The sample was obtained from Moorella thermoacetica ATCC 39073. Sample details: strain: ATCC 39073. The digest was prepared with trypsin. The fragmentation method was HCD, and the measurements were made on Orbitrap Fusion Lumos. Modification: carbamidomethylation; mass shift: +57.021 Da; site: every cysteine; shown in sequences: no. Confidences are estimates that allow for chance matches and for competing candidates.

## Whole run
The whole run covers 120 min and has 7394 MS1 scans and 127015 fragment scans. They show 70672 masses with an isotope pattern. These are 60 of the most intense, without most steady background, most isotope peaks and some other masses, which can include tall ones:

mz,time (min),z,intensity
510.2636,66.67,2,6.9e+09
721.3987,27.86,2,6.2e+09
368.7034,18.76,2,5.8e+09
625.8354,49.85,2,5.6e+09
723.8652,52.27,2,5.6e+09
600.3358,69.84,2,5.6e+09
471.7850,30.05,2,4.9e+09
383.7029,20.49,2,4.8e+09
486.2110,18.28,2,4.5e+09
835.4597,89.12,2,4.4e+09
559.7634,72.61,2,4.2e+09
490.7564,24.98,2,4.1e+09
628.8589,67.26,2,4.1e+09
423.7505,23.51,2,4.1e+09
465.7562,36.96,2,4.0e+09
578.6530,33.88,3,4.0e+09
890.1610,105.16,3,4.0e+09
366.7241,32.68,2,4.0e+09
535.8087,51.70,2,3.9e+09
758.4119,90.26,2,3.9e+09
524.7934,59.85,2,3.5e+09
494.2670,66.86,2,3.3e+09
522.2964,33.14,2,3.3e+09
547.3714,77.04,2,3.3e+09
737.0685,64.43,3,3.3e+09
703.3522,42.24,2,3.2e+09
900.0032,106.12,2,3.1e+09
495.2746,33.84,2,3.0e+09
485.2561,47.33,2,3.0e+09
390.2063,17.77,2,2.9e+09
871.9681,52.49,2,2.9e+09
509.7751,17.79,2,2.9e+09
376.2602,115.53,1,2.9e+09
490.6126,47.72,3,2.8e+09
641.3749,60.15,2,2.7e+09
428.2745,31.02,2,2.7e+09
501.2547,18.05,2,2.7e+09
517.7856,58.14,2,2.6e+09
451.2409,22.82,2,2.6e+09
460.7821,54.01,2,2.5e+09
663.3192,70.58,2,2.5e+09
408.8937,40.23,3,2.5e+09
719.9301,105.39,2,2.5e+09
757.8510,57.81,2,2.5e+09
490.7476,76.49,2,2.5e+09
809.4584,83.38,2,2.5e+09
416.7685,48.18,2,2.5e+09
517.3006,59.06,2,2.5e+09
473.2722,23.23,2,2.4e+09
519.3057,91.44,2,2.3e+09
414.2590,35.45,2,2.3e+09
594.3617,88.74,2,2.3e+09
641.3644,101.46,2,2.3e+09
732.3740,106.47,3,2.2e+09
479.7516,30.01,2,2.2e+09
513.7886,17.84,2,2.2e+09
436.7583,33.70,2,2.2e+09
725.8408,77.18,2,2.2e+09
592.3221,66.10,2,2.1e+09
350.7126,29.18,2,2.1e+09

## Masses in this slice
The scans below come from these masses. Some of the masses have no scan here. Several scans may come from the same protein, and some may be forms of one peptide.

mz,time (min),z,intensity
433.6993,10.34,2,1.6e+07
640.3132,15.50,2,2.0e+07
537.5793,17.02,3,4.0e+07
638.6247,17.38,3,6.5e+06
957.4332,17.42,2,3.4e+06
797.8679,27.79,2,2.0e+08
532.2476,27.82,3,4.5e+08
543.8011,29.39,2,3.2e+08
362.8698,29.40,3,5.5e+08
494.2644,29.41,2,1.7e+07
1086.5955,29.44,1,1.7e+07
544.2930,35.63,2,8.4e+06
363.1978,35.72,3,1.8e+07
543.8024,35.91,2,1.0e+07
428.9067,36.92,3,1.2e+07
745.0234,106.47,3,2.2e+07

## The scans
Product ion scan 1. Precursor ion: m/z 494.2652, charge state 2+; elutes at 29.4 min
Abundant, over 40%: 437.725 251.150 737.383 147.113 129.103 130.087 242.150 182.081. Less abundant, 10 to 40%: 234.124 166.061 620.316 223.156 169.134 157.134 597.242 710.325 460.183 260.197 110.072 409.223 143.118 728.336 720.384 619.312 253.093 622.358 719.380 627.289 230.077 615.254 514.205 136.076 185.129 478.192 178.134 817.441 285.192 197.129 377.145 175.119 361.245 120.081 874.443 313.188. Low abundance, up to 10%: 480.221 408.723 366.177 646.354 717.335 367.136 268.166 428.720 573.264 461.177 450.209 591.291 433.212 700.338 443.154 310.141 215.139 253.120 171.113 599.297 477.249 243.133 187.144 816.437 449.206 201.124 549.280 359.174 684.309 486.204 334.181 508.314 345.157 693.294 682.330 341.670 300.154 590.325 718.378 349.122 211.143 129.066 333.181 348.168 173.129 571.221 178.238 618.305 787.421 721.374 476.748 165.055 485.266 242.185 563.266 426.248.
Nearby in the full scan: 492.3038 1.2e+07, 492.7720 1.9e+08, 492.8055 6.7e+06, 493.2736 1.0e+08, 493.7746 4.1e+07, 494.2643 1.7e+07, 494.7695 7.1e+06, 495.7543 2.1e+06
Identified fragments:
y7 2+: 437.725
b2: 251.150
y6: 737.383
y1: 147.113
y1-H2O: 129.103
y1-NH3: 130.087
a2: 223.156
b6-H2O: 710.325
y2: 260.197
imm. H: 110.072
b6: 728.336
y5: 622.358
b5: 627.289
internal HDNF: 514.205
internal DNFT: 478.192
internal DNF: 377.145
y3: 361.245
imm. F: 120.081
y7: 874.443
b4: 480.221
b3: 366.177
internal HDN: 367.136
y7-H2O 2+: 428.720
a6: 700.338
a5: 599.297
y4: 508.314
b3-H2O: 348.168
parent-H2O 2+: 485.266
y2-H2O: 242.185
Peptide: LHDNFTIK, 99%
Protein: Glyceraldehyde-3-phosphate dehydrogenase (Moth_0262, Q2RLU2)

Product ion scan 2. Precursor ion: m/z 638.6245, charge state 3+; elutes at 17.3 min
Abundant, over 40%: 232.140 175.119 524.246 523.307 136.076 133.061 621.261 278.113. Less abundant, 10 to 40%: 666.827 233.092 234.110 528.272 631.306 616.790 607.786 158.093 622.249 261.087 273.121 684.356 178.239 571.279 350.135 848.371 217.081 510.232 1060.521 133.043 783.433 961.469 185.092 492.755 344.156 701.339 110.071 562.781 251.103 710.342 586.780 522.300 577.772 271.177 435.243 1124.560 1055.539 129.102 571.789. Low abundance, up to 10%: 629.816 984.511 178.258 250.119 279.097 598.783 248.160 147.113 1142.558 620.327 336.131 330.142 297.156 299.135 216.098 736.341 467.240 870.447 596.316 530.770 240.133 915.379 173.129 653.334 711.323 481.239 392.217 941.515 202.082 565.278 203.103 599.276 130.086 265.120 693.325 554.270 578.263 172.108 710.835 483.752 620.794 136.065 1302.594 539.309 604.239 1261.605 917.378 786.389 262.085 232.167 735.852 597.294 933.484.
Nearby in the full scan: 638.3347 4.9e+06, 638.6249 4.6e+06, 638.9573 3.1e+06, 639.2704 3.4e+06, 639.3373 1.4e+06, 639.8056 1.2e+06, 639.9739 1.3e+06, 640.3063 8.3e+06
Identified fragments:
imm. Y: 136.076
y1: 133.061
b2: 278.113
b12 2+: 666.827
y2: 234.110
b11 2+: 631.306
b2-NH3: 261.087
internal SNA: 273.121
internal PAQHHI: 684.356
b7: 848.371
y2-NH3: 217.081
b9: 1060.521
imm. C(cam): 133.043
b8: 961.469
b13-H2O 2+: 701.339
imm. H: 110.071
b13 2+: 710.342
a2: 250.119
internal PAQ: 297.156
y2-H2O: 216.098
b9 2+: 530.770
b6: 711.323
b8 2+: 481.239
b10-H2O 2+: 565.278
b11: 1261.605
Peptide: YNPAQHHIVSNASCTTN, 99%
Protein: Glyceraldehyde-3-phosphate dehydrogenase (Moth_0262, Q2RLU2)

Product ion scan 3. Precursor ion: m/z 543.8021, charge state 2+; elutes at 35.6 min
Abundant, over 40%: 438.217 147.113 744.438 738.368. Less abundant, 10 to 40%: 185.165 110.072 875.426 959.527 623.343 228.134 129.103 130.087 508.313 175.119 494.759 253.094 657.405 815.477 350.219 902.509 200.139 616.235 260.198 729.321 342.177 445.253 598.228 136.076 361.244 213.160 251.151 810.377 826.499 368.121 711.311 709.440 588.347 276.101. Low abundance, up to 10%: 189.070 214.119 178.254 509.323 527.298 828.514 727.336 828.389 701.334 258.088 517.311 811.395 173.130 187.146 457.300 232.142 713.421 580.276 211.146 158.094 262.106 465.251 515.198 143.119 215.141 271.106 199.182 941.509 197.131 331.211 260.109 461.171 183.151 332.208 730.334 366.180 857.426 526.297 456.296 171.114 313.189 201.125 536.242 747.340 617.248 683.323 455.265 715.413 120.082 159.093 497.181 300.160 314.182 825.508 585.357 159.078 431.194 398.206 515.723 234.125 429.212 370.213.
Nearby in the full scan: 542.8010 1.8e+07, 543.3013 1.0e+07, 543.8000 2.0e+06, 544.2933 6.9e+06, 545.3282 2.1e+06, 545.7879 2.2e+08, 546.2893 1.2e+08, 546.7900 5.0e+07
Against scan 1, this peptide measures about 99.07 Da heavier. The peaks in common include scan 1's y1, y2, y3 and y4. Moved by the same mass: that scan's b2 to 350.219 (b3 here), b3 to 465.251 (b4 here).
Identified fragments:
y1: 147.113
a2: 185.165
imm. H: 110.072
y1-H2O: 129.103
y1-NH3: 130.087
y4: 508.313
b3: 350.219
y2: 260.198
y3: 361.244
b2: 213.160
b7-NH3: 810.377
b4: 465.251
b3-H2O: 332.208
internal LHD: 366.180
y7-NH3: 857.426
imm. F: 120.082
y7-NH3 2+: 429.212
Peptide: VLHDNFTIK, 99%
Protein: Glyceraldehyde-3-phosphate dehydrogenase (Moth_0262, Q2RLU2)

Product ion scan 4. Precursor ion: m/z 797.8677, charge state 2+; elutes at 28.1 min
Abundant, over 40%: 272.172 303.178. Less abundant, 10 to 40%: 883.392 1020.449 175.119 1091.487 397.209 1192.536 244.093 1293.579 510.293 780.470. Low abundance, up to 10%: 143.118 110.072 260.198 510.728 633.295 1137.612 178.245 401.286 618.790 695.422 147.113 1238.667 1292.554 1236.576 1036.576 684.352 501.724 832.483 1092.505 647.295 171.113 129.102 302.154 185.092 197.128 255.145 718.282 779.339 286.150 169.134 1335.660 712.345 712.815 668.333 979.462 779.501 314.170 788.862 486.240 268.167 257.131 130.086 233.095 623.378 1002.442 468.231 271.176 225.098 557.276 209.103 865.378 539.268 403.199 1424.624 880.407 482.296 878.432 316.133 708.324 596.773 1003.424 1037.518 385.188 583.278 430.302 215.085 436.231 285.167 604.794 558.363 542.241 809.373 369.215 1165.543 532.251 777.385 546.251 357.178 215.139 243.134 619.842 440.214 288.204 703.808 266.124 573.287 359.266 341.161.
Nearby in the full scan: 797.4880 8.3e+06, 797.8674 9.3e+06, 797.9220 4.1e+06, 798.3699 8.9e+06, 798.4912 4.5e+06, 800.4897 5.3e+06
Identified fragments:
y2: 303.178
y7: 883.392
y8: 1020.449
y1: 175.119
y9: 1091.487
y10: 1192.536
internal DQ: 244.093
y11: 1293.579
a2: 143.118
imm. H: 110.072
y8 2+: 510.728
y5: 633.295
b12: 1292.554
a7: 684.352
y8-H2O 2+: 501.724
y11 2+: 647.295
b2: 171.113
b3: 302.154
y6-NH3: 779.339
y2-NH3: 286.150
b7: 712.345
y12 2+: 712.815
parent-H2O 2+: 788.862
b5-H2O: 486.240
internal MT: 233.095
y8-H2O: 1002.442
internal HS: 225.098
b6-H2O: 557.276
internal AH: 209.103
y7-H2O: 865.378
b4: 403.199
y12: 1424.624
y10 2+: 596.773
y8-NH3: 1003.424
b4-H2O: 385.188
internal MT-H2O: 215.085
y2-H2O: 285.167
y4: 532.251
y9 2+: 546.251
y12-H2O 2+: 703.808
Peptide: GLMTTAHSYTNDQR, 99%
Protein: Glyceraldehyde-3-phosphate dehydrogenase (Moth_0262, Q2RLU2)

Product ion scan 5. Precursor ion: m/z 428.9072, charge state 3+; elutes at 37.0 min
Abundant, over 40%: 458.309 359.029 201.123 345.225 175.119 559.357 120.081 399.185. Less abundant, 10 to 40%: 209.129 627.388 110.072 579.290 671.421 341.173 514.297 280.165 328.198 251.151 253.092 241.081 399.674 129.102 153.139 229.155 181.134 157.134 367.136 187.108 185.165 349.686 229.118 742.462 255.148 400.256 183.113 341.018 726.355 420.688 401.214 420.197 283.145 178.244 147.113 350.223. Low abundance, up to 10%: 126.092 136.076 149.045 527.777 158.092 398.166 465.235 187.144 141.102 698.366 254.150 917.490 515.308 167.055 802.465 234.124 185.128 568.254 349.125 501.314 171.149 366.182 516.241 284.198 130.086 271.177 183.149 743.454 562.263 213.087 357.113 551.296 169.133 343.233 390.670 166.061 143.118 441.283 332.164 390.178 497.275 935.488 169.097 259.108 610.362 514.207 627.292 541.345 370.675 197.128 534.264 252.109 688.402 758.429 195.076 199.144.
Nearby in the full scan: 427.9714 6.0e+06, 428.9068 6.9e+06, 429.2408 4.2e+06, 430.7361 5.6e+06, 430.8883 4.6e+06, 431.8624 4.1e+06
Relative to scan 3, this peptide measures about 198.11 Da heavier. Recurring here: that scan's b3. Shifted by that mass: that scan's y1 to 345.225 (y2 here), y2 to 458.309 (y3 here), y3 to 559.357 (y4 here).
Identified fragments:
y3: 458.309
y2: 345.225
y1: 175.119
y4: 559.357
imm. F: 120.081
imm. H: 110.072
b5: 579.290
y2-NH3: 328.198
internal HDN: 367.136
a2: 185.165
b6: 726.355
b3: 350.223
imm. K(ac)-NH3: 126.092
y8-H2O 2+: 527.777
y1-NH3: 158.092
a6: 698.366
y7-H2O: 917.490
y6-H2O: 802.465
y4-H2O 2+: 271.177
b5-NH3: 562.263
a5: 551.296
imm. K(ac): 143.118
y3-NH3: 441.283
y7: 935.488
internal HDNF: 514.207
y4-H2O: 541.345
Peptide: VLHDNFTIK[Acetyl]R, 90%
Protein: Glyceraldehyde-3-phosphate dehydrogenase (Moth_0262, Q2RLU2)

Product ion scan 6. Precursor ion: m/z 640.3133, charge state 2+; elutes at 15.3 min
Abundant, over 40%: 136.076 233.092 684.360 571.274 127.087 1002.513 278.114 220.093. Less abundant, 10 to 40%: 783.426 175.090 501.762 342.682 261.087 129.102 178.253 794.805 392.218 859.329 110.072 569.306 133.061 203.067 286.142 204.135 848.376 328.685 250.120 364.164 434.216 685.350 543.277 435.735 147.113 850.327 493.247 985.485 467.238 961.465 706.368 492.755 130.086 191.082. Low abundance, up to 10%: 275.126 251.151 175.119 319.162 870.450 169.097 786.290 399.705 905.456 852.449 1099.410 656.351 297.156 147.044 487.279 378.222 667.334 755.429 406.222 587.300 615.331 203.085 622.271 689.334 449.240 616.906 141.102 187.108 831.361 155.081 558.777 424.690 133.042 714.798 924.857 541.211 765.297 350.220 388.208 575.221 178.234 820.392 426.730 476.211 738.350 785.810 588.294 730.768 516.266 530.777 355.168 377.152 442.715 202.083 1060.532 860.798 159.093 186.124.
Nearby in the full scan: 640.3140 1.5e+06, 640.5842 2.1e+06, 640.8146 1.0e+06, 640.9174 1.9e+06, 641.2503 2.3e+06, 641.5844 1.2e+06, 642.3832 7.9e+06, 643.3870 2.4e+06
Against scan 2, this peptide measures about 634.24 Da lighter. The peaks in common include that scan's b2, b7, b8, b9, b9 2+ and y1.
Identified fragments:
imm. Y: 136.076
internal PAQHHI: 684.360
internal PAQHH: 571.274
y9: 1002.513
b2: 278.114
y2: 220.093
y9 2+: 501.762
b2-NH3: 261.087
imm. H: 110.072
y5: 569.306
y1: 133.061
y2-NH3: 203.067
b7: 848.376
a2: 250.120
internal PAQH: 434.216
y9-NH3 2+: 493.247
y9-NH3: 985.485
b8: 961.465
y6: 706.368
y9-H2O 2+: 492.755
y3: 319.162
y8: 905.456
internal PAQ: 297.156
internal HHIV: 487.279
y6-NH3: 689.334
b7-NH3: 831.361
y10 2+: 558.777
b7 2+: 424.690
internal HIV: 350.220
internal HHI: 388.208
internal QHHI: 516.266
b9 2+: 530.777
y2-H2O: 202.083
b9: 1060.532
Peptide: YNPAQHHIVSN, 99%
Protein: Glyceraldehyde-3-phosphate dehydrogenase (Moth_0262, Q2RLU2)

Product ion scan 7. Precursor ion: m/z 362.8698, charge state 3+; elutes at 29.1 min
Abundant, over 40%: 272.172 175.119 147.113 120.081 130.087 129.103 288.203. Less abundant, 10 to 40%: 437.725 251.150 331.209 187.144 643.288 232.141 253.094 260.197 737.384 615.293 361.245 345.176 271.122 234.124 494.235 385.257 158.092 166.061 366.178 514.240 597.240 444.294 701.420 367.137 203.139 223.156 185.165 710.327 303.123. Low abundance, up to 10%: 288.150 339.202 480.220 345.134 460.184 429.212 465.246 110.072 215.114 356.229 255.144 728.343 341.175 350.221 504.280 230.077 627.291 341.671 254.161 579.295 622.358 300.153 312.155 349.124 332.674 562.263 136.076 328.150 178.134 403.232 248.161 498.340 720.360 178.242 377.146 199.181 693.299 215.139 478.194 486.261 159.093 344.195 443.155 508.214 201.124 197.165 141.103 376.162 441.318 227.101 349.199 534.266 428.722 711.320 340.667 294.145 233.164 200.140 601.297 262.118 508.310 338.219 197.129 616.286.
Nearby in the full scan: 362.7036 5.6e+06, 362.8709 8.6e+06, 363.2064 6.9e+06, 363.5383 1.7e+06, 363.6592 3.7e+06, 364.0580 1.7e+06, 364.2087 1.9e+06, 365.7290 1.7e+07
The same neutral mass as scan 3, in a different charge state, but 6 min earlier. The peaks in common include scan 3's b3, b4, y1, y2, y3 and y4.
Identified fragments:
y1: 147.113
imm. F: 120.081
y1-NH3: 130.087
y1-H2O: 129.103
y7 2+: 437.725
y2: 260.197
y6: 737.384
y3: 361.245
internal LHD: 366.178
internal HDN: 367.137
a2: 185.165
internal LHDN: 480.220
y7-NH3 2+: 429.212
b4: 465.246
imm. H: 110.072
b3: 350.221
b5: 579.295
y5: 622.358
b5-NH3: 562.263
y6-NH3: 720.360
internal DNF: 377.146
internal DNFT: 478.194
y7-H2O 2+: 428.722
y4: 508.310
Peptide: VLHDNFTIK, 99%
Protein: Glyceraldehyde-3-phosphate dehydrogenase (Moth_0262, Q2RLU2)

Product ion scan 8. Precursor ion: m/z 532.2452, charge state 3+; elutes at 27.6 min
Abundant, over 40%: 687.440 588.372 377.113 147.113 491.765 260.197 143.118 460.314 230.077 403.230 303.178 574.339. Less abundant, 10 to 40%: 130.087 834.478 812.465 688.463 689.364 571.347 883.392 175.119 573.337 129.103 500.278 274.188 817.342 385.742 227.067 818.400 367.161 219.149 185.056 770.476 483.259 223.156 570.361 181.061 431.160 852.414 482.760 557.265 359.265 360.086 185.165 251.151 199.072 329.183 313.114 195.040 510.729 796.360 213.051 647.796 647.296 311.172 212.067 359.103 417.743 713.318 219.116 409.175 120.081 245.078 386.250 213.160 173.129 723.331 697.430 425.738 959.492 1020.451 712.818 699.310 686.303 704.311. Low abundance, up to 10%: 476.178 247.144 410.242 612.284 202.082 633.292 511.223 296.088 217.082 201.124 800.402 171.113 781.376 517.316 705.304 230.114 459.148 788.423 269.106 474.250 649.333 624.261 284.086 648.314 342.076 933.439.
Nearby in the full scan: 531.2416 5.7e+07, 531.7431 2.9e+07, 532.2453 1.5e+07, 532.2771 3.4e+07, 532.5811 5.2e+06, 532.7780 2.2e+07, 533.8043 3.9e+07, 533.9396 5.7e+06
Same neutral mass as scan 4, at another charge and at about the same time. Shared peaks include scan 4's y1, y2, y5, y7, y8, y8 2+, y11 2+ and y12 2+.
Identified fragments:
a2: 143.118
y2: 303.178
y7: 883.392
y1: 175.119
y8 2+: 510.729
y6: 796.360
y11 2+ isotope: 647.796
y11 2+: 647.296
y12 2+ isotope: 713.318
y8: 1020.451
y12 2+: 712.818
y5: 633.292
b2: 171.113
Peptide: GLMTTAHSYTNDQR, 90%
Protein: Glyceraldehyde-3-phosphate dehydrogenase (Moth_0262, Q2RLU2)
Apparently also in the isolation window: DNM[Oxidation]VQTVIK [z=2] - y1 147.113, b2 230.077, y2 260.197, y3 359.265, b3 377.113, y4 460.314, y5 588.372, y6 687.440, y7 834.478

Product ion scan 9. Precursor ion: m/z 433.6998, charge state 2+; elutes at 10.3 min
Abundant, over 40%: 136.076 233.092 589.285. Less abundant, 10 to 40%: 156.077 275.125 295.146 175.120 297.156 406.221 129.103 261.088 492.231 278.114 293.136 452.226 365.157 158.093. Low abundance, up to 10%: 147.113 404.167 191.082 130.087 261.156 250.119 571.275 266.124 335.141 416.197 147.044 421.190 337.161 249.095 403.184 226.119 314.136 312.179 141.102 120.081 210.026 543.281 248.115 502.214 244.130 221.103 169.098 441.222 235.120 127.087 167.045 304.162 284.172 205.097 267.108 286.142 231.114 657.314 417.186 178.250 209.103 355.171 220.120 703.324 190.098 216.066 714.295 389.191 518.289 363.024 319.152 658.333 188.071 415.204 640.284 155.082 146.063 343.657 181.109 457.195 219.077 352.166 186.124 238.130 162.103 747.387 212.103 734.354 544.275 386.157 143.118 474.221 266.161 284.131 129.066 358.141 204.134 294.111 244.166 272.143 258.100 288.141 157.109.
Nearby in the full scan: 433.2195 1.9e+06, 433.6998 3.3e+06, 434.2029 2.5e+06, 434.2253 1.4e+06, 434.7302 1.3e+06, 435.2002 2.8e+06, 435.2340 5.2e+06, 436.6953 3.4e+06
Against scan 6, this peptide measures about 413.23 Da lighter. Recurring here: scan 6's b2. Shifted by that mass, divided by the ion's charge: that scan's y5 to 156.077 (y1 here), y6 to 293.136 (y2 here), y8 to 492.231 (y4 here), y9 to 589.285 (y5 here), y9 2+ to 295.146 (y5 2+ here).
Identified fragments:
imm. Y: 136.076
y5: 589.285
y1: 156.077
y2-H2O: 275.125
y5 2+: 295.146
internal PAQ: 297.156
b2-NH3: 261.088
y4: 492.231
b2: 278.114
y2: 293.136
y3-NH3: 404.167
a2: 250.119
internal QH: 266.124
internal AQH: 337.161
y3-H2O: 403.184
internal PA-CO: 141.102
internal PA: 169.098
y6: 703.324
y6-NH3 2+: 343.657
y6 2+: 352.166
internal QH-CO: 238.130
internal NP: 212.103
y4-H2O: 474.221
b3-NH3: 358.141
Peptide: YNPAQHH, 99%
Protein: Glyceraldehyde-3-phosphate dehydrogenase (Moth_0262, Q2RLU2)

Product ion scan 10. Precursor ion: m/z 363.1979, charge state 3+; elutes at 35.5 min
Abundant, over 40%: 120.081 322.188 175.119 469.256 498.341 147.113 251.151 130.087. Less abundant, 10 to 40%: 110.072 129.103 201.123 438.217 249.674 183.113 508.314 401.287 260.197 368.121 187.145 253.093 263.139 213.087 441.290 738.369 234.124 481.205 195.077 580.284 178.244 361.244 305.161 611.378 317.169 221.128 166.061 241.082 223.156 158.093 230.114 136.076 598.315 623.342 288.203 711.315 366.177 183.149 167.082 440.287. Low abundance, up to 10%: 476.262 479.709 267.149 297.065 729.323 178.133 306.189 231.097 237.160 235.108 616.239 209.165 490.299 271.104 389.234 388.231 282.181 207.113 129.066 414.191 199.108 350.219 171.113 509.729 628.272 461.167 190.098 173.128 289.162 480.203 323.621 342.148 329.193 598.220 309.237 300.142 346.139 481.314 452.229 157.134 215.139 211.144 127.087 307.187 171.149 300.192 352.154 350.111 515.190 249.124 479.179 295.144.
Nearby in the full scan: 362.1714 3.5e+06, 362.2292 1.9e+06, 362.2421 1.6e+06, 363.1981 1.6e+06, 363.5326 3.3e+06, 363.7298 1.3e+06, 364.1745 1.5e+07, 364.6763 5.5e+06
Relative to scan 3, the neutral mass is about 0.98 Da heavier. The peaks in common include that scan's b3, y1, y2, y3 and y4.
Identified fragments:
imm. F: 120.081
y1: 147.113
y1-NH3: 130.087
imm. H: 110.072
y1-H2O: 129.103
y7 2+: 438.217
y4: 508.314
y2: 260.197
internal HDN[Deamidated]: 368.121
y6: 738.369
internal LHDN[Deamidated]: 481.205
y3: 361.244
y5: 623.342
internal LHD: 366.177
y4-H2O: 490.299
b3: 350.219
internal HDN[Deamidated]F: 515.190
internal DN[Deamidated]FT: 479.179
Peptide: VLHDN[Deamidated]FTIK, 99%
Protein: Glyceraldehyde-3-phosphate dehydrogenase (Moth_0262, Q2RLU2)

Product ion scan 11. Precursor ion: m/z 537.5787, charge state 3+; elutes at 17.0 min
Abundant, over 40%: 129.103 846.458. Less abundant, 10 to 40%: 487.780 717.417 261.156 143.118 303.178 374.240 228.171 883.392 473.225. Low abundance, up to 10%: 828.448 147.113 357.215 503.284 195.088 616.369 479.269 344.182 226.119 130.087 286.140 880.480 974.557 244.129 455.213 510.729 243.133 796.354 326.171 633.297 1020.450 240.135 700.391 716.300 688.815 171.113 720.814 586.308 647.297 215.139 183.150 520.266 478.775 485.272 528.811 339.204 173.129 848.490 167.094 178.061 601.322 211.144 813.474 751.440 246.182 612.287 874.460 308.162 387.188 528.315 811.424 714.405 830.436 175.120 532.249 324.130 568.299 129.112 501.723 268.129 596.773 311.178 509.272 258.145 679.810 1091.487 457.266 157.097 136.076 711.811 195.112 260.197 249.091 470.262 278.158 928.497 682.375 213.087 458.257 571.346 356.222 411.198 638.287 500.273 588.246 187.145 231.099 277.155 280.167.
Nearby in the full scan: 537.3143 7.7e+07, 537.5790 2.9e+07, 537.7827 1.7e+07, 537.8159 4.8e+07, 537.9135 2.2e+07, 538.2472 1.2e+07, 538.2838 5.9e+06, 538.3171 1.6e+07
Against scan 4, this peptide measures about 15.99 Da heavier. Shared peaks include that scan's y4, y5, y7, y8, y8 2+, y9, y10 2+ and y11 2+. Moved by the same mass, divided by the ion's charge: that scan's y12 2+ to 720.814.
Identified fragments:
a2: 143.118
y2: 303.178
y7: 883.392
y8 2+: 510.729
y6: 796.354
y5: 633.297
y8: 1020.450
y12-CH4SO 2+: 688.815
b2: 171.113
y12 2+: 720.814
y11 2+: 647.297
y1: 175.120
y4: 532.249
imm. R: 129.112
y8-H2O 2+: 501.723
y10 2+: 596.773
y9: 1091.487
imm. Y: 136.076
y12-H2O 2+: 711.811
y11-H2O 2+: 638.287
Peptide: GLM[Oxidation]TTAHSYTNDQR, 99%
Protein: Glyceraldehyde-3-phosphate dehydrogenase (Moth_0262, Q2RLU2)
Apparently also in the isolation window: VKETLEINK [z=2] - y1 147.113, b2 228.171, y2 261.156, b3 357.215, y3 374.240, y4 503.284, b5 571.346, y5 616.369, b6 700.391, y6 717.417, b7 813.474, y7 846.458, y8 974.557

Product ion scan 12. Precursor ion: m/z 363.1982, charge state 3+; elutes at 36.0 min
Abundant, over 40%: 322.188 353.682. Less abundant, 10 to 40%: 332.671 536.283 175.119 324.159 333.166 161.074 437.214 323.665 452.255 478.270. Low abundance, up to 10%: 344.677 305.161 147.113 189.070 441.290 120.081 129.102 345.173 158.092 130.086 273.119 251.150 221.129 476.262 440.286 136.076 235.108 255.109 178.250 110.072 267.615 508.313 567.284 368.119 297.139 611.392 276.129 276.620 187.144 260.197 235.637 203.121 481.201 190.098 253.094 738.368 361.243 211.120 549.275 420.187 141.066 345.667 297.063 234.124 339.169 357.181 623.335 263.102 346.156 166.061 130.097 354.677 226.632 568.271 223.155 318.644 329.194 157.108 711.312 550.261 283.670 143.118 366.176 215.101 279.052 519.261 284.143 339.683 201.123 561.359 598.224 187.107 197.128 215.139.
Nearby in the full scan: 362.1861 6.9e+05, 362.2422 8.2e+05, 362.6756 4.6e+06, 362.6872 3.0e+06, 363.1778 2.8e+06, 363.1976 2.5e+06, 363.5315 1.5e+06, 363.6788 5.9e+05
Same precursor as scan 10 and at about the same time. Shared peaks include scan 10's y1, y2, y3, y4, y5 and y6.
Identified fragments:
y1: 147.113
imm. F: 120.081
y1-H2O: 129.102
y1-NH3: 130.086
imm. H: 110.072
y4: 508.313
y2: 260.197
y6: 738.368
y3: 361.243
y5: 623.335
Peptide: VLHDN[Deamidated]FTIK, 85%
Protein: Glyceraldehyde-3-phosphate dehydrogenase (Moth_0262, Q2RLU2)

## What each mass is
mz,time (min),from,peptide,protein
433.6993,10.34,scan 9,YNPAQHH,Glyceraldehyde-3-phosphate dehydrogenase (Q2RLU2)
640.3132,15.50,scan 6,YNPAQHHIVSN,Glyceraldehyde-3-phosphate dehydrogenase (Q2RLU2)
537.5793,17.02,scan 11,GLM[Oxidation]TTAHSYTNDQR,Glyceraldehyde-3-phosphate dehydrogenase (Q2RLU2)
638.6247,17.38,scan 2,YNPAQHHIVSNASCTTN,Glyceraldehyde-3-phosphate dehydrogenase (Q2RLU2)
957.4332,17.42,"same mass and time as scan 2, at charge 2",YNPAQHHIVSNASCTTN,Glyceraldehyde-3-phosphate dehydrogenase (Q2RLU2)
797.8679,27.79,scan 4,GLMTTAHSYTNDQR,Glyceraldehyde-3-phosphate dehydrogenase (Q2RLU2)
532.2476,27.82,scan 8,GLMTTAHSYTNDQR,Glyceraldehyde-3-phosphate dehydrogenase (Q2RLU2)
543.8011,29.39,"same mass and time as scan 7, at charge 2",VLHDNFTIK,Glyceraldehyde-3-phosphate dehydrogenase (Q2RLU2)
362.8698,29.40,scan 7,VLHDNFTIK,Glyceraldehyde-3-phosphate dehydrogenase (Q2RLU2)
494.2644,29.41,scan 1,LHDNFTIK,Glyceraldehyde-3-phosphate dehydrogenase (Q2RLU2)
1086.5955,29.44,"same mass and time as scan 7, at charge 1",VLHDNFTIK,Glyceraldehyde-3-phosphate dehydrogenase (Q2RLU2)
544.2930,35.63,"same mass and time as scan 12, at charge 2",VLHDN[Deamidated]FTIK,Glyceraldehyde-3-phosphate dehydrogenase (Q2RLU2)
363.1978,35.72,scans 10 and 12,VLHDN[Deamidated]FTIK,Glyceraldehyde-3-phosphate dehydrogenase (Q2RLU2)
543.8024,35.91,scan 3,VLHDNFTIK,Glyceraldehyde-3-phosphate dehydrogenase (Q2RLU2)
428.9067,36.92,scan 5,VLHDNFTIK[Acetyl]R,Glyceraldehyde-3-phosphate dehydrogenase (Q2RLU2)
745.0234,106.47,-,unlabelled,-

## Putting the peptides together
- Scans 1, 2, 3, 4, 5, 6, 7, 8, 9, 10, 11 and 12: 7 peptides of Glyceraldehyde-3-phosphate dehydrogenase (Moth_0262, Q2RLU2). These scans cover residues 139-155 and 163-186 of its 335 residues.